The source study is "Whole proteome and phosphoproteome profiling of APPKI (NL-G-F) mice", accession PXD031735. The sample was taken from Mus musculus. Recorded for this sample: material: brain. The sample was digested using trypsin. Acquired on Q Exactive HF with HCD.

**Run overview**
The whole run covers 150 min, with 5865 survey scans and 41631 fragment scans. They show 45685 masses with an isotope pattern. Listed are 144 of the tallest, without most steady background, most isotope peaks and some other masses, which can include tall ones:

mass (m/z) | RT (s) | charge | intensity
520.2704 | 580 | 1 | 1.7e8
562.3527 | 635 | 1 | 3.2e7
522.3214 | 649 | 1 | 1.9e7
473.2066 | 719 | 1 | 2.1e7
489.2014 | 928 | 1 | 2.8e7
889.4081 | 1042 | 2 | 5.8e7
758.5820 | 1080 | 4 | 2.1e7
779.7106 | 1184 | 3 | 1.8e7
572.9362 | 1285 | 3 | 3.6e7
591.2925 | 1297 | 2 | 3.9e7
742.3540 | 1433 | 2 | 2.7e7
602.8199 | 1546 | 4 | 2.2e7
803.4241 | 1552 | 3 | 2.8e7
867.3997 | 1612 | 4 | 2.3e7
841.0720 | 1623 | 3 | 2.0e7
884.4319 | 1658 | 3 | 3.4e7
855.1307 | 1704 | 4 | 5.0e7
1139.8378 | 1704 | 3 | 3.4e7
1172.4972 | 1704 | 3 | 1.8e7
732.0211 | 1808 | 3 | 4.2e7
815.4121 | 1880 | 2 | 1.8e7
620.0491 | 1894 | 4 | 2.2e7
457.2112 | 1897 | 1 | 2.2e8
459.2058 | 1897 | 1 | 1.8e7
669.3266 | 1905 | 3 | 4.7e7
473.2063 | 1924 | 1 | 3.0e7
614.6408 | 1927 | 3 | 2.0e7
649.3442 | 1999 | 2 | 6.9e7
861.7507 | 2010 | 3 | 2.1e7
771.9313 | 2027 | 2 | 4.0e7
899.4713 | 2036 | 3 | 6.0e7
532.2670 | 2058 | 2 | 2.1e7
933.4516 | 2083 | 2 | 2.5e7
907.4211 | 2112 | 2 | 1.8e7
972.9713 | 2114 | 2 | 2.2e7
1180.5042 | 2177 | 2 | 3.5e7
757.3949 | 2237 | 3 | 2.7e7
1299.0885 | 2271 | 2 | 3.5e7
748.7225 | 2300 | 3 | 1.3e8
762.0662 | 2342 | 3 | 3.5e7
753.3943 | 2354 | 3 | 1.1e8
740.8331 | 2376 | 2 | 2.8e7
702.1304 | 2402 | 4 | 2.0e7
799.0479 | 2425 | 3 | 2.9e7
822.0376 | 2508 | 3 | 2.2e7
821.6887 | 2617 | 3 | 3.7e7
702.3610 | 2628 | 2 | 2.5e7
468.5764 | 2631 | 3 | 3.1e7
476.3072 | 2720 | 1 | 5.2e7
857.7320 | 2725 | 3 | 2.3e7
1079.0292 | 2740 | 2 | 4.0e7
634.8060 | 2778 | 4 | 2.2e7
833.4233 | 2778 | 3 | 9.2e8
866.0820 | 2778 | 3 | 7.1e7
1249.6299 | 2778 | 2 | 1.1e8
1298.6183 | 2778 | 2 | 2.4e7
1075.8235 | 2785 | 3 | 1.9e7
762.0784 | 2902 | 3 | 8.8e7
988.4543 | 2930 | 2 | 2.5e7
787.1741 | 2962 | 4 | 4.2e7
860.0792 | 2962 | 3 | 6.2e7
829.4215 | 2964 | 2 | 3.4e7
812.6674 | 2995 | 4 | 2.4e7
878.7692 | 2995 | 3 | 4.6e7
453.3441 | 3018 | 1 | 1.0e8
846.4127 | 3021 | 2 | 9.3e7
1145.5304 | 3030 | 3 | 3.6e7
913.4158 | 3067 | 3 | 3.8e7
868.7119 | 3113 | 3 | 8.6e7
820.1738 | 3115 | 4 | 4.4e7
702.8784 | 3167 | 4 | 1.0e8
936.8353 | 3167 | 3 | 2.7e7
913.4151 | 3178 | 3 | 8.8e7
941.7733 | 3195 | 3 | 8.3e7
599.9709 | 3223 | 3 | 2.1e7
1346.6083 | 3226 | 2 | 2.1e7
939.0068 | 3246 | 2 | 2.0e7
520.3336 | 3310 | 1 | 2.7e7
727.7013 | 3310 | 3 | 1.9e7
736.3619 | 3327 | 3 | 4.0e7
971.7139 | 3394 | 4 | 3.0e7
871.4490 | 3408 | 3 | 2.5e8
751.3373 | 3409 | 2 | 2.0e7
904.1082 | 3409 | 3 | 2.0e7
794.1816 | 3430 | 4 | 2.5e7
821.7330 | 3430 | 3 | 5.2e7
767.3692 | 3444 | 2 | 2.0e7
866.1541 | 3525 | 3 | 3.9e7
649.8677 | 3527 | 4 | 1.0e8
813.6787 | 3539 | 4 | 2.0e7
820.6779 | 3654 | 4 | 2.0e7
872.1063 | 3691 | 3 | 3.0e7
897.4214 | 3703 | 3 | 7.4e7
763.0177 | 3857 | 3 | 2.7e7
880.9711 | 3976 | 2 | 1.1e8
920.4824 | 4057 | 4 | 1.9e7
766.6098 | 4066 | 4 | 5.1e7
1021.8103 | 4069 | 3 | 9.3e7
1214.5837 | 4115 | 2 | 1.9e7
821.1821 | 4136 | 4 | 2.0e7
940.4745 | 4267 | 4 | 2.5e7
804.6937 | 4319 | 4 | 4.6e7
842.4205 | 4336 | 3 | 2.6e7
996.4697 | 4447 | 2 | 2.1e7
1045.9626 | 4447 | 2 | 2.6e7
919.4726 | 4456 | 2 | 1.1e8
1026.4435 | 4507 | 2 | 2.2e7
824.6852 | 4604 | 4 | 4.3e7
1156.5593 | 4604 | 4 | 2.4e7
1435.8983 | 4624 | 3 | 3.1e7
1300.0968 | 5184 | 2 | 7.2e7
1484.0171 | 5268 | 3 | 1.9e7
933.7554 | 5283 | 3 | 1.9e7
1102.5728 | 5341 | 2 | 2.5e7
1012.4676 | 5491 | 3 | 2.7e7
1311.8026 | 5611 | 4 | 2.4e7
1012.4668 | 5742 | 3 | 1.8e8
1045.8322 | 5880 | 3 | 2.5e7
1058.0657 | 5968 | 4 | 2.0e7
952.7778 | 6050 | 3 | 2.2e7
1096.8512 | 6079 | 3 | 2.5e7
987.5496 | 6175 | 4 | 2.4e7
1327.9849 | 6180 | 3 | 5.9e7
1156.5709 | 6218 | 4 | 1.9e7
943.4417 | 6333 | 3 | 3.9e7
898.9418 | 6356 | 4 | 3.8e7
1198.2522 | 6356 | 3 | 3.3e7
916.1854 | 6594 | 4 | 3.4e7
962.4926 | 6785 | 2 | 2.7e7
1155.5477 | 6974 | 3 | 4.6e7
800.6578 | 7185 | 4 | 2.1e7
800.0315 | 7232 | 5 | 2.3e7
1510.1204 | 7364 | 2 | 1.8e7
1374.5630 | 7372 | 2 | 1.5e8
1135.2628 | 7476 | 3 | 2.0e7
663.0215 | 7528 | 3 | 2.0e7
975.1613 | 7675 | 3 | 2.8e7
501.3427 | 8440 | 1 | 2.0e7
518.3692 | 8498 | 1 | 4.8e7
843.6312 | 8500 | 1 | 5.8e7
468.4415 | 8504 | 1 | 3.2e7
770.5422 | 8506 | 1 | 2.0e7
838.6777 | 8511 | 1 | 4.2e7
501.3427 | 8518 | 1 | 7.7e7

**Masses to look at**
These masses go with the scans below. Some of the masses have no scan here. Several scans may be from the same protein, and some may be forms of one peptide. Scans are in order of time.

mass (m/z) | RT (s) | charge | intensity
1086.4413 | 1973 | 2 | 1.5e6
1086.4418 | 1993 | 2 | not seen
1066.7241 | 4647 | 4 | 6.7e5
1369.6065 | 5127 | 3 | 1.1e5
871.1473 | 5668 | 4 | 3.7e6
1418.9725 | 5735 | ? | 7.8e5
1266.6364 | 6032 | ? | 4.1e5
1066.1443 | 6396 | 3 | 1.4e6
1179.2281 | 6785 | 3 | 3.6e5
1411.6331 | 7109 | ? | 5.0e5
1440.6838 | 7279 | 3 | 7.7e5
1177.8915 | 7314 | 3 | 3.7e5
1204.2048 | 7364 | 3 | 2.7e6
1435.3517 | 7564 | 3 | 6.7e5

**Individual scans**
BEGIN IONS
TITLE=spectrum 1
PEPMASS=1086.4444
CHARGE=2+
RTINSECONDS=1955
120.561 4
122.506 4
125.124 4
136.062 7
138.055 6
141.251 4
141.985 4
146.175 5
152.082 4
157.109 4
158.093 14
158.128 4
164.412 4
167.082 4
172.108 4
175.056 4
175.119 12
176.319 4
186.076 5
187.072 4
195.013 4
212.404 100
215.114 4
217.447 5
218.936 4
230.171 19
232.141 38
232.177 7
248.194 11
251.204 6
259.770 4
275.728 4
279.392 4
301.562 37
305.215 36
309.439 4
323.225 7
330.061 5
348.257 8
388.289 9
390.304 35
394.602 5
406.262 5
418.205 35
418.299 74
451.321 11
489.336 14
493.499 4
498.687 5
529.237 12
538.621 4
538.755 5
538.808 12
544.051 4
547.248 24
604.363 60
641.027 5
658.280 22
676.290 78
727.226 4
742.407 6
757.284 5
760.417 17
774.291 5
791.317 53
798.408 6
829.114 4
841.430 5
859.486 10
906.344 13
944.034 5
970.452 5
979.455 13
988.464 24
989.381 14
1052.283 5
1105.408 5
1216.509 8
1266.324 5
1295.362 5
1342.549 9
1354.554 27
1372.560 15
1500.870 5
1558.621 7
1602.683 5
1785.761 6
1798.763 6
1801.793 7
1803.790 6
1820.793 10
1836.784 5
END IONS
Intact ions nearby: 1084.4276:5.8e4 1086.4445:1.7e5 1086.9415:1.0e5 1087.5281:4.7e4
Leading candidate: (tmtpro)-IADSS(ph)VQT(ph)DDEEGEGR
Match confidence: tentative
Other contenders: (tmtpro)-IADS(ph)SVQT(ph)DDEEGEGR - tentative
The site of the modification is ambiguous.
Fragment assignments, taking the likeliest candidate: 157.109 [y1-H2O+], 158.093 [y1-NH3+], 175.119 [y1+], 187.072 [int(AD)], 215.114 [y2-NH3+], 232.141 [y2+], 305.215 [tag ion], 390.304 [a1+], 418.205 [y4+], 418.299 [b1+], 489.336 [b2+], 529.237 [y5-H2O+], 547.248 [y5+], 604.363 [b3+], 658.280 [y6-H2O+], 676.290 [y6+], 760.417 [b5-H3PO4+], 774.291 [y7-NH3+], 791.317 [y7+], 859.486 [b6-H3PO4+], 906.344 [y8+], 989.381 [y9-H3PO4+], 1216.509 [y11-H3PO4+]

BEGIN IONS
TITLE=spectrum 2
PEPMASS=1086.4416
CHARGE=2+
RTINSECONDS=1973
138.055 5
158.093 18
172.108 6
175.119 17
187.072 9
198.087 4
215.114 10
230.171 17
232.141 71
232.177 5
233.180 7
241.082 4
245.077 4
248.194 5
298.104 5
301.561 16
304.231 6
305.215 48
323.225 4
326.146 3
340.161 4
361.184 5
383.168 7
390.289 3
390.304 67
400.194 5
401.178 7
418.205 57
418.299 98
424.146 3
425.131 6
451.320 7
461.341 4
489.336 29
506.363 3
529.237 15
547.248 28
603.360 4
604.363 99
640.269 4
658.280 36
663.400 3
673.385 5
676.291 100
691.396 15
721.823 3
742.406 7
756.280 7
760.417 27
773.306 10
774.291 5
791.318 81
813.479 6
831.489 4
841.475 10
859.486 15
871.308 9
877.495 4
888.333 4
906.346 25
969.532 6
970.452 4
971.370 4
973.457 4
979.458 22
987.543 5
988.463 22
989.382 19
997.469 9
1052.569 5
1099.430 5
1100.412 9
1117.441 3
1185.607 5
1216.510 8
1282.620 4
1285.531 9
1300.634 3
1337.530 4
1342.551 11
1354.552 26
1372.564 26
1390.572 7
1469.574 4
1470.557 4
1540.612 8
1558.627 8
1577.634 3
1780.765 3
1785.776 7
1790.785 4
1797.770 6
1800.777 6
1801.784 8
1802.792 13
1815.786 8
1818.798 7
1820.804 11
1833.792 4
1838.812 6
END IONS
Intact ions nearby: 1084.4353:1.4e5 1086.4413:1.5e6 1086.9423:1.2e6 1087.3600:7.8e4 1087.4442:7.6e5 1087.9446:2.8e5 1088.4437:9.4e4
Leading candidate: (tmtpro)-IADSS(ph)VQT(ph)DDEEGEGR
Match confidence: firm
Fragment assignments: 158.093 [y1-NH3+], 175.119 [y1+], 187.072 [int(AD)], 215.114 [y2-NH3+], 232.141 [y2+], 245.077 [int(DE)], 305.215 [tag ion], 361.184 [y3+], 390.304 [a1+], 400.194 [y4-H2O+], 401.178 [y4-NH3+], 418.205 [y4+], 418.299 [b1+], 461.341 [a2+], 489.336 [b2+], 529.237 [y5-H2O+], 547.248 [y5+], 604.363 [b3+], 658.280 [y6-H2O+], 663.400 [a4+], 673.385 [b4-H2O+], 676.291 [y6+], 691.396 [b4+], 760.417 [b5-H3PO4+], 773.306 [y7-H2O+], 774.291 [y7-NH3+], 791.318 [y7+], 859.486 [b6-H3PO4+], 888.333 [y8-H2O+], 906.346 [y8+], 987.543 [b7-H3PO4+], 989.382 [y9-H3PO4+], 1117.441 [y10-H3PO4+], 1216.510 [y11-H3PO4+]

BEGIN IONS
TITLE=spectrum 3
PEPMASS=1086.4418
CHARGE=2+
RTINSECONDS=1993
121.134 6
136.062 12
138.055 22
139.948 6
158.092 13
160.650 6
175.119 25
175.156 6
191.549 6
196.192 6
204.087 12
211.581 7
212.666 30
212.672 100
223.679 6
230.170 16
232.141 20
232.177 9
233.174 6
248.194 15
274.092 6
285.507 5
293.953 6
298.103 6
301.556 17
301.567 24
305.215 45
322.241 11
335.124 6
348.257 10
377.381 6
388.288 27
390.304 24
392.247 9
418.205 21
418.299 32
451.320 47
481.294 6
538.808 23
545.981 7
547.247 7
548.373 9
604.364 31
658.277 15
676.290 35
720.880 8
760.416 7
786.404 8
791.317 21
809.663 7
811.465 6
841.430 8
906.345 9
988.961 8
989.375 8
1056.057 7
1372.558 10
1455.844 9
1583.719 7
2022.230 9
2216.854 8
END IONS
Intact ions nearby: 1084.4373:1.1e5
The same precursor as scan 2 and at about the same time. A modification may sit on another residue here, which would move the fragments between the two sites. Recurring here: that scan's b3+, y1+, y2+, y4+, y5+, y6+, y7+ and y8+.
Leading candidate: (tmtpro)-IADS(ph)SVQT(ph)DDEEGEGR
Match confidence: fair
Other contenders: (tmtpro)-IADSS(ph)VQT(ph)DDEEGEGR - speculative
The site of the modification is ambiguous.
Fragment assignments, taking the likeliest candidate: 158.092 [y1-NH3+], 175.119 [y1+], 232.141 [y2+], 305.215 [tag ion], 390.304 [a1+], 418.205 [y4+], 418.299 [b1+], 547.247 [y5+], 604.364 [b3+], 658.277 [y6-H2O+], 676.290 [y6+], 760.416 [b5-H3PO4+], 791.317 [y7+], 906.345 [y8+], 989.375 [y9-H3PO4+]

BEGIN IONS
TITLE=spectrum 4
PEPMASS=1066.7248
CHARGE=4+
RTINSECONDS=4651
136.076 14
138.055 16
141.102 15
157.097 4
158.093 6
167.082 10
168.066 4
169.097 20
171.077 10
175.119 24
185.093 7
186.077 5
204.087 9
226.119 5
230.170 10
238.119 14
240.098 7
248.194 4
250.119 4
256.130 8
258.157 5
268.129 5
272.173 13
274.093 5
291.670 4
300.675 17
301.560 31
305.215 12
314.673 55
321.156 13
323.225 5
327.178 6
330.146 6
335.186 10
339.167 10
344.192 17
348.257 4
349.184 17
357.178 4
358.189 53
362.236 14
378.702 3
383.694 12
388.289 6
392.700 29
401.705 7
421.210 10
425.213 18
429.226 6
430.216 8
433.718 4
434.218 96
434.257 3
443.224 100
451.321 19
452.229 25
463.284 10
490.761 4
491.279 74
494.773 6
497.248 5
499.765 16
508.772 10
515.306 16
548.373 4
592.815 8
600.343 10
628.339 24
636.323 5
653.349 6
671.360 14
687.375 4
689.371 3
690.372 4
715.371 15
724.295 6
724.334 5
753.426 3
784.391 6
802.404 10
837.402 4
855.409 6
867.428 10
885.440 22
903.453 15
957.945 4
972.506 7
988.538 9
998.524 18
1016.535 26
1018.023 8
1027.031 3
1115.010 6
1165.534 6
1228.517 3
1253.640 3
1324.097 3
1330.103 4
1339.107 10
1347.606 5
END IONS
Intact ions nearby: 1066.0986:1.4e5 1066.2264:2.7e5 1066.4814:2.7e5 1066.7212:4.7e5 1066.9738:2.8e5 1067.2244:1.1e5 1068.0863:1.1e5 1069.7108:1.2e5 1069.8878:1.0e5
Leading candidate: (tmtpro)-GEHSSTLPAST(ph)PSYTSGTSPTSLSSLEEDSDSS(ph)PSRR via the M+2 peak
Match confidence: tentative
Other contenders: (tmtpro)-GEHSSTLPAST(ph)PSYTSGTSPTSLSSLEEDSDS(ph)SPSRR via the M+2 peak - speculative; (tmtpro)-GEHSSTLPAST(ph)PSYTSGTSPTSLSSLEEDS(ph)DSSPSRR via the M+2 peak - speculative
The site of the modification is ambiguous.
Fragment assignments, taking the likeliest candidate: 136.076 [imm Y], 141.102 [int(PA-CO)], 157.097 [int(PS-CO)], 158.093 [y1-NH3+], 167.082 [int(PS-H2O)], 169.097 [int(PA)], 175.119 [y1+], 185.093 [int(PS)], 238.119 [int(PAS-H2O)], 256.130 [int(PAS)], 258.157 [y4++], 305.215 [tag ion], 314.673 [b3++], 349.184 [b4-H2O++], 358.189 [b4++], 362.236 [b1+], 392.700 [b5-H2O++], 401.705 [b5++], 443.224 [b6-H2O++], 452.229 [b6++], 463.284 [a2+], 491.279 [b2+], 499.765 [b7-H2O++], 508.772 [b7++], 515.306 [y4+], 592.815 [b9++], 600.343 [a3+], 628.339 [b3+], 671.360 [y6-H3PO4+], 687.375 [a4+], 715.371 [b4+], 784.391 [b5-H2O+], 802.404 [b5+], 885.440 [b6-H2O+], 903.453 [b6+], 988.538 [a7+], 998.524 [b7-H2O+], 1016.535 [b7+], 1165.534 [b20++], 1253.640 [b10-H2O+]

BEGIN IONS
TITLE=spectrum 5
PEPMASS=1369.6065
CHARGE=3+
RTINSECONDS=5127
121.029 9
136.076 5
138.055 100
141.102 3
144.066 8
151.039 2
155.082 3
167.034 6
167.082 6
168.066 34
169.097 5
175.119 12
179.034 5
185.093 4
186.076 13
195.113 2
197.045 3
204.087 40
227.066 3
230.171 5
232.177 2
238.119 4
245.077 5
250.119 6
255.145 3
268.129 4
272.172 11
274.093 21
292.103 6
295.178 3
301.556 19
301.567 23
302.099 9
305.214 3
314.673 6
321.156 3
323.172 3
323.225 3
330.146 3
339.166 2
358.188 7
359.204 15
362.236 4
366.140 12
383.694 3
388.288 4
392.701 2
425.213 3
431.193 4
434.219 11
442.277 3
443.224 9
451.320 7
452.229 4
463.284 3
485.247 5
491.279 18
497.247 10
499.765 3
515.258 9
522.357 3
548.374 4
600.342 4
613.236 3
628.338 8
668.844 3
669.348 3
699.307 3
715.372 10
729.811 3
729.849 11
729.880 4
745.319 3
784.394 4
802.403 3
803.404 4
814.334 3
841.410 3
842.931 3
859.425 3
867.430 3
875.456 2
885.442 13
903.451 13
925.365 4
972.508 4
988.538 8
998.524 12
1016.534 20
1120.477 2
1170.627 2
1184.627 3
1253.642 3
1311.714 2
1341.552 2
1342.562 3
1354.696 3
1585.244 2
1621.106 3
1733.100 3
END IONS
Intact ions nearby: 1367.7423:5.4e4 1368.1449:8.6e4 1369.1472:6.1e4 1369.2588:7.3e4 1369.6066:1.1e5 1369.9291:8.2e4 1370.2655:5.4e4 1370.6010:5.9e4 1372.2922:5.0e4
Leading candidate: (tmtpro)-GEHSSTLPAS(ph)TPSYTSGTSPTSLSSLEEDSDSS(ph)PSR via the M+1 peak
Match confidence: speculative
Other contenders: (tmtpro)-GEHSSTLPAST(ph)PSYTSGTSPTSLSSLEEDSDS(ph)SPSR via the M+1 peak - speculative; (tmtpro)-GEHSSTLPASTPSYTSGTS(ph)PTSLSSLEEDSDS(ph)SPSR via the M+1 peak - speculative; (tmtpro)-GEHSSTLPASTPSYTSGTSPTSLSSLEEDS(ph)DS(ph)SPSR via the M+1 peak - speculative
The site of the modification is ambiguous.
Fragment assignments, taking the likeliest candidate: 136.076 [imm Y], 175.119 [y1+], 305.214 [tag ion], 314.673 [b3++], 358.188 [b4++], 359.204 [y3+], 362.236 [b1+], 392.701 [b5-H2O++], 443.224 [b6-H2O++], 452.229 [b6++], 463.284 [a2+], 491.279 [b2+], 499.765 [b7-H2O++], 515.258 [y5-H3PO4+], 600.342 [a3+], 613.236 [y5+], 628.338 [b3+], 715.372 [b4+], 784.394 [b5-H2O+], 802.403 [b5+], 803.404 [b5+ M+1], 875.456 [a6+], 885.442 [b6-H2O+], 903.451 [b6+], 988.538 [a7+], 998.524 [b7-H2O+], 1016.534 [b7+], 1184.627 [b9+], 1253.642 [b10-H3PO4+], 1354.696 [b11-H3PO4+]

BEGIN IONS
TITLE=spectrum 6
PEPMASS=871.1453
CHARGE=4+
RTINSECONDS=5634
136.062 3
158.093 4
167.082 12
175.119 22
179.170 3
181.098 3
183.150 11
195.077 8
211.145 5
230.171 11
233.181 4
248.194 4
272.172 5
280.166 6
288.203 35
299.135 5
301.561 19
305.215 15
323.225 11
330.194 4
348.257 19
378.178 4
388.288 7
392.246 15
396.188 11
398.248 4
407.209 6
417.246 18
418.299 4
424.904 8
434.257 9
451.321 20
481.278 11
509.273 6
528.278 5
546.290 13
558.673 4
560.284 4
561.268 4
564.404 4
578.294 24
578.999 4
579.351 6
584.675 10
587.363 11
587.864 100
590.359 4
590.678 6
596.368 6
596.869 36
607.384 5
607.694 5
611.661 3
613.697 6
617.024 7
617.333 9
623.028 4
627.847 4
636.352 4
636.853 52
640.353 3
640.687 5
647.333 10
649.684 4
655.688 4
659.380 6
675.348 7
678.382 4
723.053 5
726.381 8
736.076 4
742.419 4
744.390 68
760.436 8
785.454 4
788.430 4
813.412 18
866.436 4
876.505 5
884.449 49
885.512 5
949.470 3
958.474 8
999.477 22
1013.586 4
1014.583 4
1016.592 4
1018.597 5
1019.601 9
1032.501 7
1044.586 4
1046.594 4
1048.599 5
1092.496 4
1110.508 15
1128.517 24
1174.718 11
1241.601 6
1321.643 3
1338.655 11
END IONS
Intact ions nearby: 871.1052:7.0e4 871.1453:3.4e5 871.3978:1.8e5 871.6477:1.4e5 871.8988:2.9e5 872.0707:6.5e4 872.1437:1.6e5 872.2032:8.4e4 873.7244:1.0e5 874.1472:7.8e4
Leading candidate: (tmtpro)-ERS(ph)K(tmtpro)T(ph)PPSNLS(ph)PIEDAS(ph)PTEELR
Match confidence: tentative
Other contenders: (tmtpro)-ERSK(tmtpro)T(ph)PPS(ph)NLS(ph)PIEDAS(ph)PTEELR - speculative; (tmtpro)-ERS(ph)K(tmtpro)T(ph)PPS(ph)NLSPIEDAS(ph)PTEELR - speculative; (tmtpro)-ERS(ph)K(tmtpro)TPPS(ph)NLS(ph)PIEDAS(ph)PTEELR - speculative
The site of the modification is ambiguous.
Fragment assignments, taking the likeliest candidate: 158.093 [y1-NH3+], 175.119 [y1+], 288.203 [y2+], 299.135 [int(PSN)], 305.215 [tag ion], 330.194 [b3-H3PO4++], 396.188 [int(PPSN)], 407.209 [y7-H3PO4++], 417.246 [y3+], 434.257 [b1+], 509.273 [int(PPSNL)], 528.278 [y4-H2O+], 546.290 [y4+], 590.359 [b2+], 636.853 [b5-H3PO4++], 647.333 [y5+], 659.380 [b3-H3PO4+], 726.381 [y6-H2O+], 744.390 [y6+], 813.412 [y7-H3PO4+], 884.449 [y8-H3PO4+], 999.477 [y9-H3PO4+], 1128.517 [y10-H3PO4+], 1241.601 [y11-H3PO4+], 1338.655 [y12-H3PO4+]

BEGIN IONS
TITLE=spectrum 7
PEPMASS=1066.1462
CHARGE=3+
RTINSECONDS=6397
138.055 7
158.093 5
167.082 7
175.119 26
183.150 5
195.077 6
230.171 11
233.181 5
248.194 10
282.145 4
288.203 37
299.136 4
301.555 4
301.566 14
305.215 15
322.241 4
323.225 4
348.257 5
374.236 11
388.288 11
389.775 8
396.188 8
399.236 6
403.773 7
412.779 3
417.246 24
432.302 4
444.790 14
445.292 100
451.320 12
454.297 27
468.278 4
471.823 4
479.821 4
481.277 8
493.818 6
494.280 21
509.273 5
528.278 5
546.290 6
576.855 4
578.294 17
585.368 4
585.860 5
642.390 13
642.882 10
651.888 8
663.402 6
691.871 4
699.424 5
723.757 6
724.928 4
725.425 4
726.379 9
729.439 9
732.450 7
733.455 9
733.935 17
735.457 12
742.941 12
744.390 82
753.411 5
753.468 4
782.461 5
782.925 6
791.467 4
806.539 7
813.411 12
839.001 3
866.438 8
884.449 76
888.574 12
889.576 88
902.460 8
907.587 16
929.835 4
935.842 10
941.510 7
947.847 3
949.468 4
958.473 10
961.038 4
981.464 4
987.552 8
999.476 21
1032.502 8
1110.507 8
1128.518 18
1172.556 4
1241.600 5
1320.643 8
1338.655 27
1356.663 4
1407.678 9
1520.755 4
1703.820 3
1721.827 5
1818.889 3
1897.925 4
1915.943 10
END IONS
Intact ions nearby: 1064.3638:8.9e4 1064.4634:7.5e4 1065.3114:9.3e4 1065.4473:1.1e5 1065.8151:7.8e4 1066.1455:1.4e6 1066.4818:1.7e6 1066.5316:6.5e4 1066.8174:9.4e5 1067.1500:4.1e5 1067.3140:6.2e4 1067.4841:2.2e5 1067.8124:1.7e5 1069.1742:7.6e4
Leading candidate: (tmtpro)-S(ph)K(tmtpro)TPPS(ph)NLS(ph)PIEDAS(ph)PTEELR
Match confidence: fair
Other contenders: (tmtpro)-S(ph)K(tmtpro)T(ph)PPSNLS(ph)PIEDAS(ph)PTEELR - speculative; (tmtpro)-SK(tmtpro)T(ph)PPS(ph)NLS(ph)PIEDAS(ph)PTEELR - speculative
The site of the modification is ambiguous.
Fragment assignments, taking the likeliest candidate: 158.093 [y1-NH3+], 175.119 [y1+], 288.203 [y2+], 305.215 [tag ion], 399.236 [y3-H2O+], 403.773 [b2-H3PO4++], 417.246 [y3+], 454.297 [b3-H3PO4++], 494.280 [b3-H2O++], 528.278 [y4-H2O+], 546.290 [y4+], 691.871 [b7-H3PO4++], 726.379 [y6-H2O+], 744.390 [y6+], 806.539 [b2-H3PO4+], 813.411 [y7-H3PO4+], 884.449 [y8-H3PO4+], 907.587 [b3-H3PO4+], 987.552 [b3-H2O+], 999.476 [y9-H3PO4+], 1128.518 [y10-H3PO4+], 1241.600 [y11-H3PO4+], 1338.655 [y12-H3PO4+]

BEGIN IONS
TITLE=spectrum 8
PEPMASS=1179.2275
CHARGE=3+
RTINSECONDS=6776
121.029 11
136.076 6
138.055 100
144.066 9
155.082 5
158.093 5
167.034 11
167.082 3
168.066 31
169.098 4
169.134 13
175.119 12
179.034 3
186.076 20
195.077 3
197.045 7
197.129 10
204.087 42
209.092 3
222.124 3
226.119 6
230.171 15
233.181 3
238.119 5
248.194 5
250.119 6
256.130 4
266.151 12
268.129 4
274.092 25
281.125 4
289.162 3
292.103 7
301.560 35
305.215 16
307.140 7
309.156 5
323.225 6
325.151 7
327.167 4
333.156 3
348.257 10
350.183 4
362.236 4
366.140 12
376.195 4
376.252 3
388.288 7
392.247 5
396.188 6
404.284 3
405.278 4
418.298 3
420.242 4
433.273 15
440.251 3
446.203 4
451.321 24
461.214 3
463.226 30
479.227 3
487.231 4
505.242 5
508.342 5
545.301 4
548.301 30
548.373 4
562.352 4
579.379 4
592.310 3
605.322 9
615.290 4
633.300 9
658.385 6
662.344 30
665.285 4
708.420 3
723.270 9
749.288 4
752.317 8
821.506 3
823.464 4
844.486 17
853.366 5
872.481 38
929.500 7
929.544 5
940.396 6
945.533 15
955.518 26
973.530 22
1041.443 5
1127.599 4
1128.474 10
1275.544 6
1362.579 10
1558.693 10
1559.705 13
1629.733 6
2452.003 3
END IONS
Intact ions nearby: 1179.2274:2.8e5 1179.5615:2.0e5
Leading candidate: (tmtpro)-QN(deam)GGPLT(ph)PGTSPTQLAAPVSFSTSTSSDSSGGR via the M+1 peak
Match confidence: good
Fragment assignments: 158.093 [y1-NH3+], 175.119 [y1+], 238.119 [int(PGT-H2O)], 256.130 [int(PGT)], 289.162 [y3+], 305.215 [tag ion], 309.156 [int(PTQ-H2O)], 327.167 [int(PTQ)], 376.195 [y4+], 405.278 [a1+], 433.273 [b1+], 440.251 [int(PTQL)], 446.203 [y5-NH3+], 463.226 [y5+], 548.301 [b2+], 605.322 [b3+], 662.344 [b4+], 665.285 [y7+], 752.317 [y8+], 844.486 [a6+], 853.366 [y9+], 872.481 [b6+], 940.396 [y10+], 955.518 [b7-H3PO4+], 1041.443 [y11+], 1128.474 [y12+], 1275.544 [y13+], 1362.579 [y14+], 1558.693 [y16+], 1559.705 [y16+ M+1], 1629.733 [y17+]

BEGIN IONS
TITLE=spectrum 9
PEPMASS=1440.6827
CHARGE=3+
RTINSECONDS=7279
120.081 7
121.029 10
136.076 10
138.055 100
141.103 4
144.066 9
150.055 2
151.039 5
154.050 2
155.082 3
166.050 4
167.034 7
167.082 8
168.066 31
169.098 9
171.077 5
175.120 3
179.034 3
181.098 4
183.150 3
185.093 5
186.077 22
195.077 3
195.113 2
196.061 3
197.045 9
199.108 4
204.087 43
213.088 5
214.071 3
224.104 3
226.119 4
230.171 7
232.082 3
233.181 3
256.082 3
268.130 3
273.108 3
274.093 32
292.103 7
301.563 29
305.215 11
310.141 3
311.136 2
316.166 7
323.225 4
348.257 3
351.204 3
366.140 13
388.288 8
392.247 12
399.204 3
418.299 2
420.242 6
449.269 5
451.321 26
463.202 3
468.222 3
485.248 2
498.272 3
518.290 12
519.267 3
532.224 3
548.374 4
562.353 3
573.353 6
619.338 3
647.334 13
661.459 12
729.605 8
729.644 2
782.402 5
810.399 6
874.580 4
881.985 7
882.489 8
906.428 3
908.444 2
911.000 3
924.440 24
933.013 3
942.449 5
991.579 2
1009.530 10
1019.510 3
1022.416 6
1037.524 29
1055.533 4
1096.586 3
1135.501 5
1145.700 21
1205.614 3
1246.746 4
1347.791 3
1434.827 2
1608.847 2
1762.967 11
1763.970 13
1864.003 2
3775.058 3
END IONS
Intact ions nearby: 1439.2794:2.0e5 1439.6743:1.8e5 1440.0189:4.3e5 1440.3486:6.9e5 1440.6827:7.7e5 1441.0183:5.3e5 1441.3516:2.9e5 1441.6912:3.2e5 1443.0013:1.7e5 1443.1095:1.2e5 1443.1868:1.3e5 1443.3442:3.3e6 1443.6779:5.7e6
Leading candidate: (tmtpro)-SGS(ph)EYNLPAFM(ox)SLYS(ph)PTETPSGSSTTPSSGRPLK(tmtpro) via the M+2 peak
Match confidence: tentative
Other contenders: (tmtpro)-SGS(ph)EYNLPAFM(ox)S(ph)LYSPTETPSGSSTTPSSGRPLK(tmtpro) via the M+2 peak - speculative; (tmtpro)-SGS(ph)EYNLPAFM(ox)SLY(ph)SPTETPSGSSTTPSSGRPLK(tmtpro) via the M+2 peak - speculative; (tmtpro)-SGS(ph)EYNLPAFM(ox)SLYSPTET(ph)PSGSSTTPSSGRPLK(tmtpro) via the M+2 peak - speculative
The site of the modification is ambiguous.
Fragment assignments, taking the likeliest candidate: 120.081 [imm F], 136.076 [imm Y], 305.215 [tag ion], 316.166 [int(PAF)], 392.247 [b1+], 449.269 [b2+], 451.321 [y1+], 463.202 [int(PAFM(ox))], 485.248 [int(PSSGR)], 518.290 [b3-H3PO4+], 573.353 [y8++], 647.334 [b4-H3PO4+], 661.459 [y3+], 810.399 [b5-H3PO4+], 874.580 [y5+], 881.985 [y15++], 882.489 [y15++ M+1], 924.440 [b6-H3PO4+], 1022.416 [b6+], 1037.524 [b7-H3PO4+], 1135.501 [b7+], 1145.700 [y8+], 1205.614 [b9-H3PO4+], 1246.746 [y9+], 1347.791 [y10+], 1434.827 [y11+], 1762.967 [y15+], 1763.970 [y15+ M+1], 1864.003 [y16+]

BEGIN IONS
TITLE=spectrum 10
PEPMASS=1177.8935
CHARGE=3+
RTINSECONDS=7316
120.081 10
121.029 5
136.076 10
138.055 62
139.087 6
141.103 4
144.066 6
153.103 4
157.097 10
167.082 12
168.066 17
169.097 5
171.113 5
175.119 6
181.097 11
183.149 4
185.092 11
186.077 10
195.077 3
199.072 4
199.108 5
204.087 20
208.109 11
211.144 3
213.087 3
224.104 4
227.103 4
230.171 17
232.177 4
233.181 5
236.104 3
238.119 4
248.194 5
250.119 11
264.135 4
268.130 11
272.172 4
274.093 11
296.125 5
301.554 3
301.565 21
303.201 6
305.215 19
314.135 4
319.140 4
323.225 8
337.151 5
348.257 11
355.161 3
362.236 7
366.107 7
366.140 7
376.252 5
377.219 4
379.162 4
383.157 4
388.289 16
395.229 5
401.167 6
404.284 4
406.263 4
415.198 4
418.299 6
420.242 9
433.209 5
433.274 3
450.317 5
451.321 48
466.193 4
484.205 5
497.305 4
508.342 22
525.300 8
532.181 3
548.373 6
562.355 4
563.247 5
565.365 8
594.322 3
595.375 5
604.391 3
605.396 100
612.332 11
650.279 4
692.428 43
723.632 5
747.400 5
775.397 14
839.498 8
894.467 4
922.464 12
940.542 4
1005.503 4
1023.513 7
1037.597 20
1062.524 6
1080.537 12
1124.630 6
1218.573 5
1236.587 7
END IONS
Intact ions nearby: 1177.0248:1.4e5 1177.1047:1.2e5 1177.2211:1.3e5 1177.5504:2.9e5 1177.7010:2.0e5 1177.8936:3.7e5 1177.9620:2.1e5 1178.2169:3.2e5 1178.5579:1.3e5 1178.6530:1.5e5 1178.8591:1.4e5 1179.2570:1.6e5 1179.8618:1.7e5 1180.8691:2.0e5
Leading candidate: (tmtpro)-GYSYFTGSS(ph)PPLS(ph)PSTPSESPTFSPGK(tmtpro) via the M+1 peak
Match confidence: speculative
Other contenders: (tmtpro)-GYSYFTGSS(ph)PPLSPST(ph)PSESPTFSPGK(tmtpro) via the M+1 peak - speculative; (tmtpro)-GYSYFTGSSPPLS(ph)PST(ph)PSESPTFSPGK(tmtpro) via the M+1 peak - speculative; (tmtpro)-GYSYFTGS(ph)SPPLS(ph)PSTPSESPTFSPGK(tmtpro) via the M+1 peak - speculative
The site of the modification is ambiguous.
Fragment assignments, taking the likeliest candidate: 120.081 [imm F], 136.076 [imm Y], 296.125 [int(PSE-H2O)], 303.201 [y3++], 305.215 [tag ion], 314.135 [int(PSE)], 362.236 [b1+], 401.167 [int(PSES)], 433.209 [int(SPTF)], 451.321 [y1+], 497.305 [a2+], 508.342 [y2+], 525.300 [b2+], 594.322 [b3-H2O+], 605.396 [y3+], 612.332 [b3+], 692.428 [y4+], 747.400 [a4+], 775.397 [b4+], 839.498 [y5+], 894.467 [a5+], 922.464 [b5+], 940.542 [y6+], 1005.503 [b6-H2O+], 1023.513 [b6+], 1037.597 [y7+], 1062.524 [b7-H2O+], 1080.537 [b7+], 1124.630 [y8+], 1236.587 [b9-H3PO4+]

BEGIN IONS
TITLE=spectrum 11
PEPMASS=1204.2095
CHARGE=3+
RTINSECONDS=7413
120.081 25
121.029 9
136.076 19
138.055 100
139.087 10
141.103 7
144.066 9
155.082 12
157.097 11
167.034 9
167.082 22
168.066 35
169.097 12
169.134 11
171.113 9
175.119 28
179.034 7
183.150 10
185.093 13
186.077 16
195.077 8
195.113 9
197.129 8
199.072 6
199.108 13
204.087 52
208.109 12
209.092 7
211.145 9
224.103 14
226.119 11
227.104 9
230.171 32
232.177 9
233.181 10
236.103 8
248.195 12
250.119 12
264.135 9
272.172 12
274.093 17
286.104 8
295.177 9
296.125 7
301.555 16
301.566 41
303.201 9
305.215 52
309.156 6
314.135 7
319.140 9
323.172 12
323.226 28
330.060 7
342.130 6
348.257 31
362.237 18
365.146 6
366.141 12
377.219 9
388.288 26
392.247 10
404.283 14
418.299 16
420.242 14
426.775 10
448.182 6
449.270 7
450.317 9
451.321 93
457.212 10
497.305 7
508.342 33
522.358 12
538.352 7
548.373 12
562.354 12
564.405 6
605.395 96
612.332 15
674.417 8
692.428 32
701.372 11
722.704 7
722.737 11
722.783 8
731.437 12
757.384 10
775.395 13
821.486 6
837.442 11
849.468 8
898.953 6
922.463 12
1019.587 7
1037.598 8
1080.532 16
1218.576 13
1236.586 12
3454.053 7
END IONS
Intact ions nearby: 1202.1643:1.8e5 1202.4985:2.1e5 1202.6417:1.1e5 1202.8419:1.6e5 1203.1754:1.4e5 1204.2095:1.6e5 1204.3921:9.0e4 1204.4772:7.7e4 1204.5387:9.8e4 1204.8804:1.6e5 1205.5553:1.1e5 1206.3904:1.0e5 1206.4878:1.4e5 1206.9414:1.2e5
Leading candidate: (tmtpro)-GYSYFTGSS(ph)PPLSPS(ph)T(ph)PSESPTFSPGK(tmtpro)
Match confidence: speculative
Other contenders: (tmtpro)-GYSYFTGSS(ph)PPLSPST(ph)PS(ph)ESPTFSPGK(tmtpro) - speculative; (tmtpro)-GYSYFTGSSPPLS(ph)PS(ph)T(ph)PSESPTFSPGK(tmtpro) - speculative; (tmtpro)-GYSYFTGSSPPLSPST(ph)PS(ph)ES(ph)PTFSPGK(tmtpro) - speculative
The site of the modification is ambiguous.
Fragment assignments, taking the likeliest candidate: 120.081 [imm F], 136.076 [imm Y], 296.125 [int(PSE-H2O)], 303.201 [y3++], 305.215 [tag ion], 314.135 [int(PSE)], 362.237 [b1+], 451.321 [y1+], 497.305 [a2+], 508.342 [y2+], 605.395 [y3+], 612.332 [b3+], 674.417 [y4-H2O+], 692.428 [y4+], 757.384 [b4-H2O+], 775.395 [b4+], 821.486 [y5-H2O+], 922.463 [b5+], 1019.587 [y7-H2O+], 1037.598 [y7+], 1080.532 [b7+], 1236.586 [b9-H3PO4+]

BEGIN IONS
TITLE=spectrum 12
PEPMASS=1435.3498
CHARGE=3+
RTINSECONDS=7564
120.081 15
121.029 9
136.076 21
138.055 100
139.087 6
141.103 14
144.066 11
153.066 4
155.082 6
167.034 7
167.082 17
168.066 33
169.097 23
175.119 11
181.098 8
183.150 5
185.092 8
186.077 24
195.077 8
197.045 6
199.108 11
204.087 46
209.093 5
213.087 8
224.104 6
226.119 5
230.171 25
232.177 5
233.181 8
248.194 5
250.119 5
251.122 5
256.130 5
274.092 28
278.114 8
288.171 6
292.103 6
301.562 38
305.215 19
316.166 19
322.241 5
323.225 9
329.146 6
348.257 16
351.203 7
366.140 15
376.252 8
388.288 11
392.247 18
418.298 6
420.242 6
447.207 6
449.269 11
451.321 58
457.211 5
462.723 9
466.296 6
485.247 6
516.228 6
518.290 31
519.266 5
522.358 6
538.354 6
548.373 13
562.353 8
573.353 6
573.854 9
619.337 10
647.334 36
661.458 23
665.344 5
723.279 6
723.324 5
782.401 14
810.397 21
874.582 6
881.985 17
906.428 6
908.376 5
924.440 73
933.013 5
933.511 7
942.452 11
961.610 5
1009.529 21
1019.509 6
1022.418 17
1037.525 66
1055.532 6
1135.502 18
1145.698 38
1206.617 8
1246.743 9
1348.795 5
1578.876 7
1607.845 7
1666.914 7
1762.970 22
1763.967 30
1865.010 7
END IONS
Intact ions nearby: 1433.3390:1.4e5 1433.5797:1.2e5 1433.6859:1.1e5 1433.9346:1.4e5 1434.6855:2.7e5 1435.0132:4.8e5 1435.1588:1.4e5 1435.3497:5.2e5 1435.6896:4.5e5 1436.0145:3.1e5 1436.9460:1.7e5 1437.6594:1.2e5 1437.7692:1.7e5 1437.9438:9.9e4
Leading candidate: (tmtpro)-SGS(ph)EYNLPAFMSLYS(ph)PTETPSGSSTTPSSGRPLK(tmtpro) via the M+2 peak
Match confidence: speculative
Other contenders: (tmtpro)-SGS(ph)EYNLPAFMSLYSPTET(ph)PSGSSTTPSSGRPLK(tmtpro) via the M+2 peak - speculative; (tmtpro)-SGS(ph)EYNLPAFMS(ph)LYSPTETPSGSSTTPSSGRPLK(tmtpro) via the M+2 peak - speculative; (tmtpro)-SGS(ph)EYNLPAFMSLYSPT(ph)ETPSGSSTTPSSGRPLK(tmtpro) via the M+2 peak - speculative
The site of the modification is ambiguous.
Fragment assignments, taking the likeliest candidate: 120.081 [imm F], 136.076 [imm Y], 305.215 [tag ion], 316.166 [int(PAF)], 329.146 [int(PSGS)], 392.247 [b1+], 447.207 [int(PAFM)], 449.269 [b2+], 451.321 [y1+], 485.247 [int(PSSGR)], 518.290 [b3-H3PO4+], 573.353 [y8++], 573.854 [y8++ M+1], 647.334 [b4-H3PO4+], 661.458 [y3+], 810.397 [b5-H3PO4+], 874.582 [y5+], 881.985 [y15++], 908.376 [b5+], 924.440 [b6-H3PO4+], 961.610 [y6+], 1022.418 [b6+], 1037.525 [b7-H3PO4+], 1135.502 [b7+], 1145.698 [y8+], 1246.743 [y9+], 1578.876 [y13+], 1762.970 [y15+], 1763.967 [y15+ M+1]

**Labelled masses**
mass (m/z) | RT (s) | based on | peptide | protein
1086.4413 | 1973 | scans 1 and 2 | (tmtpro)-IADSS(ph)VQT(ph)DDEEGEGR | Bsn
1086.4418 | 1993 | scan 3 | (tmtpro)-IADS(ph)SVQT(ph)DDEEGEGR (site uncertain) | Bsn
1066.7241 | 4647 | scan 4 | (tmtpro)-GEHSSTLPAST(ph)PSYTSGTSPTSLSSLEEDSDSS(ph)PSRR via the M+2 peak (only a guess) | Bsn, if the peptide is right
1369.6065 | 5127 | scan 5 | (tmtpro)-GEHSSTLPAS(ph)TPSYTSGTSPTSLSSLEEDSDSS(ph)PSR via the M+1 peak (only a guess) | Bsn, if the peptide is right
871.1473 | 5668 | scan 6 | (tmtpro)-ERS(ph)K(tmtpro)T(ph)PPSNLS(ph)PIEDAS(ph)PTEELR (site uncertain) | Bsn
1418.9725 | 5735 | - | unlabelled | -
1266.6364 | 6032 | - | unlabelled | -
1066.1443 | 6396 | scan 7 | (tmtpro)-S(ph)K(tmtpro)TPPS(ph)NLS(ph)PIEDAS(ph)PTEELR (site uncertain) | Bsn
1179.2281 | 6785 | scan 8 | (tmtpro)-QN(deam)GGPLT(ph)PGTSPTQLAAPVSFSTSTSSDSSGGR via the M+1 peak | Bsn
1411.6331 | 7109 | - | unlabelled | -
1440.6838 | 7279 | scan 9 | (tmtpro)-SGS(ph)EYNLPAFM(ox)SLYS(ph)PTETPSGSSTTPSSGRPLK(tmtpro) via the M+2 peak (site uncertain) | Bsn
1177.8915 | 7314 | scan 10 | (tmtpro)-GYSYFTGSS(ph)PPLS(ph)PSTPSESPTFSPGK(tmtpro) via the M+1 peak (only a guess) | Bsn, if the peptide is right
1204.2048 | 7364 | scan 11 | (tmtpro)-GYSYFTGSS(ph)PPLSPS(ph)T(ph)PSESPTFSPGK(tmtpro) (only a guess) | Bsn, if the peptide is right
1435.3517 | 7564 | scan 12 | (tmtpro)-SGS(ph)EYNLPAFMSLYS(ph)PTETPSGSSTTPSSGRPLK(tmtpro) via the M+2 peak (site uncertain) | Bsn

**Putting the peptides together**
- Scans 1, 2, 3, 6, 7, 8, 9 and 12: 5 peptides of Protein bassoon (Bsn, O88737). These scans cover residues 1098-1120, 1159-1192, 1314-1346 and 2588-2603 of its 3942 residues. Scans 4, 5, 10 and 11 may belong here too.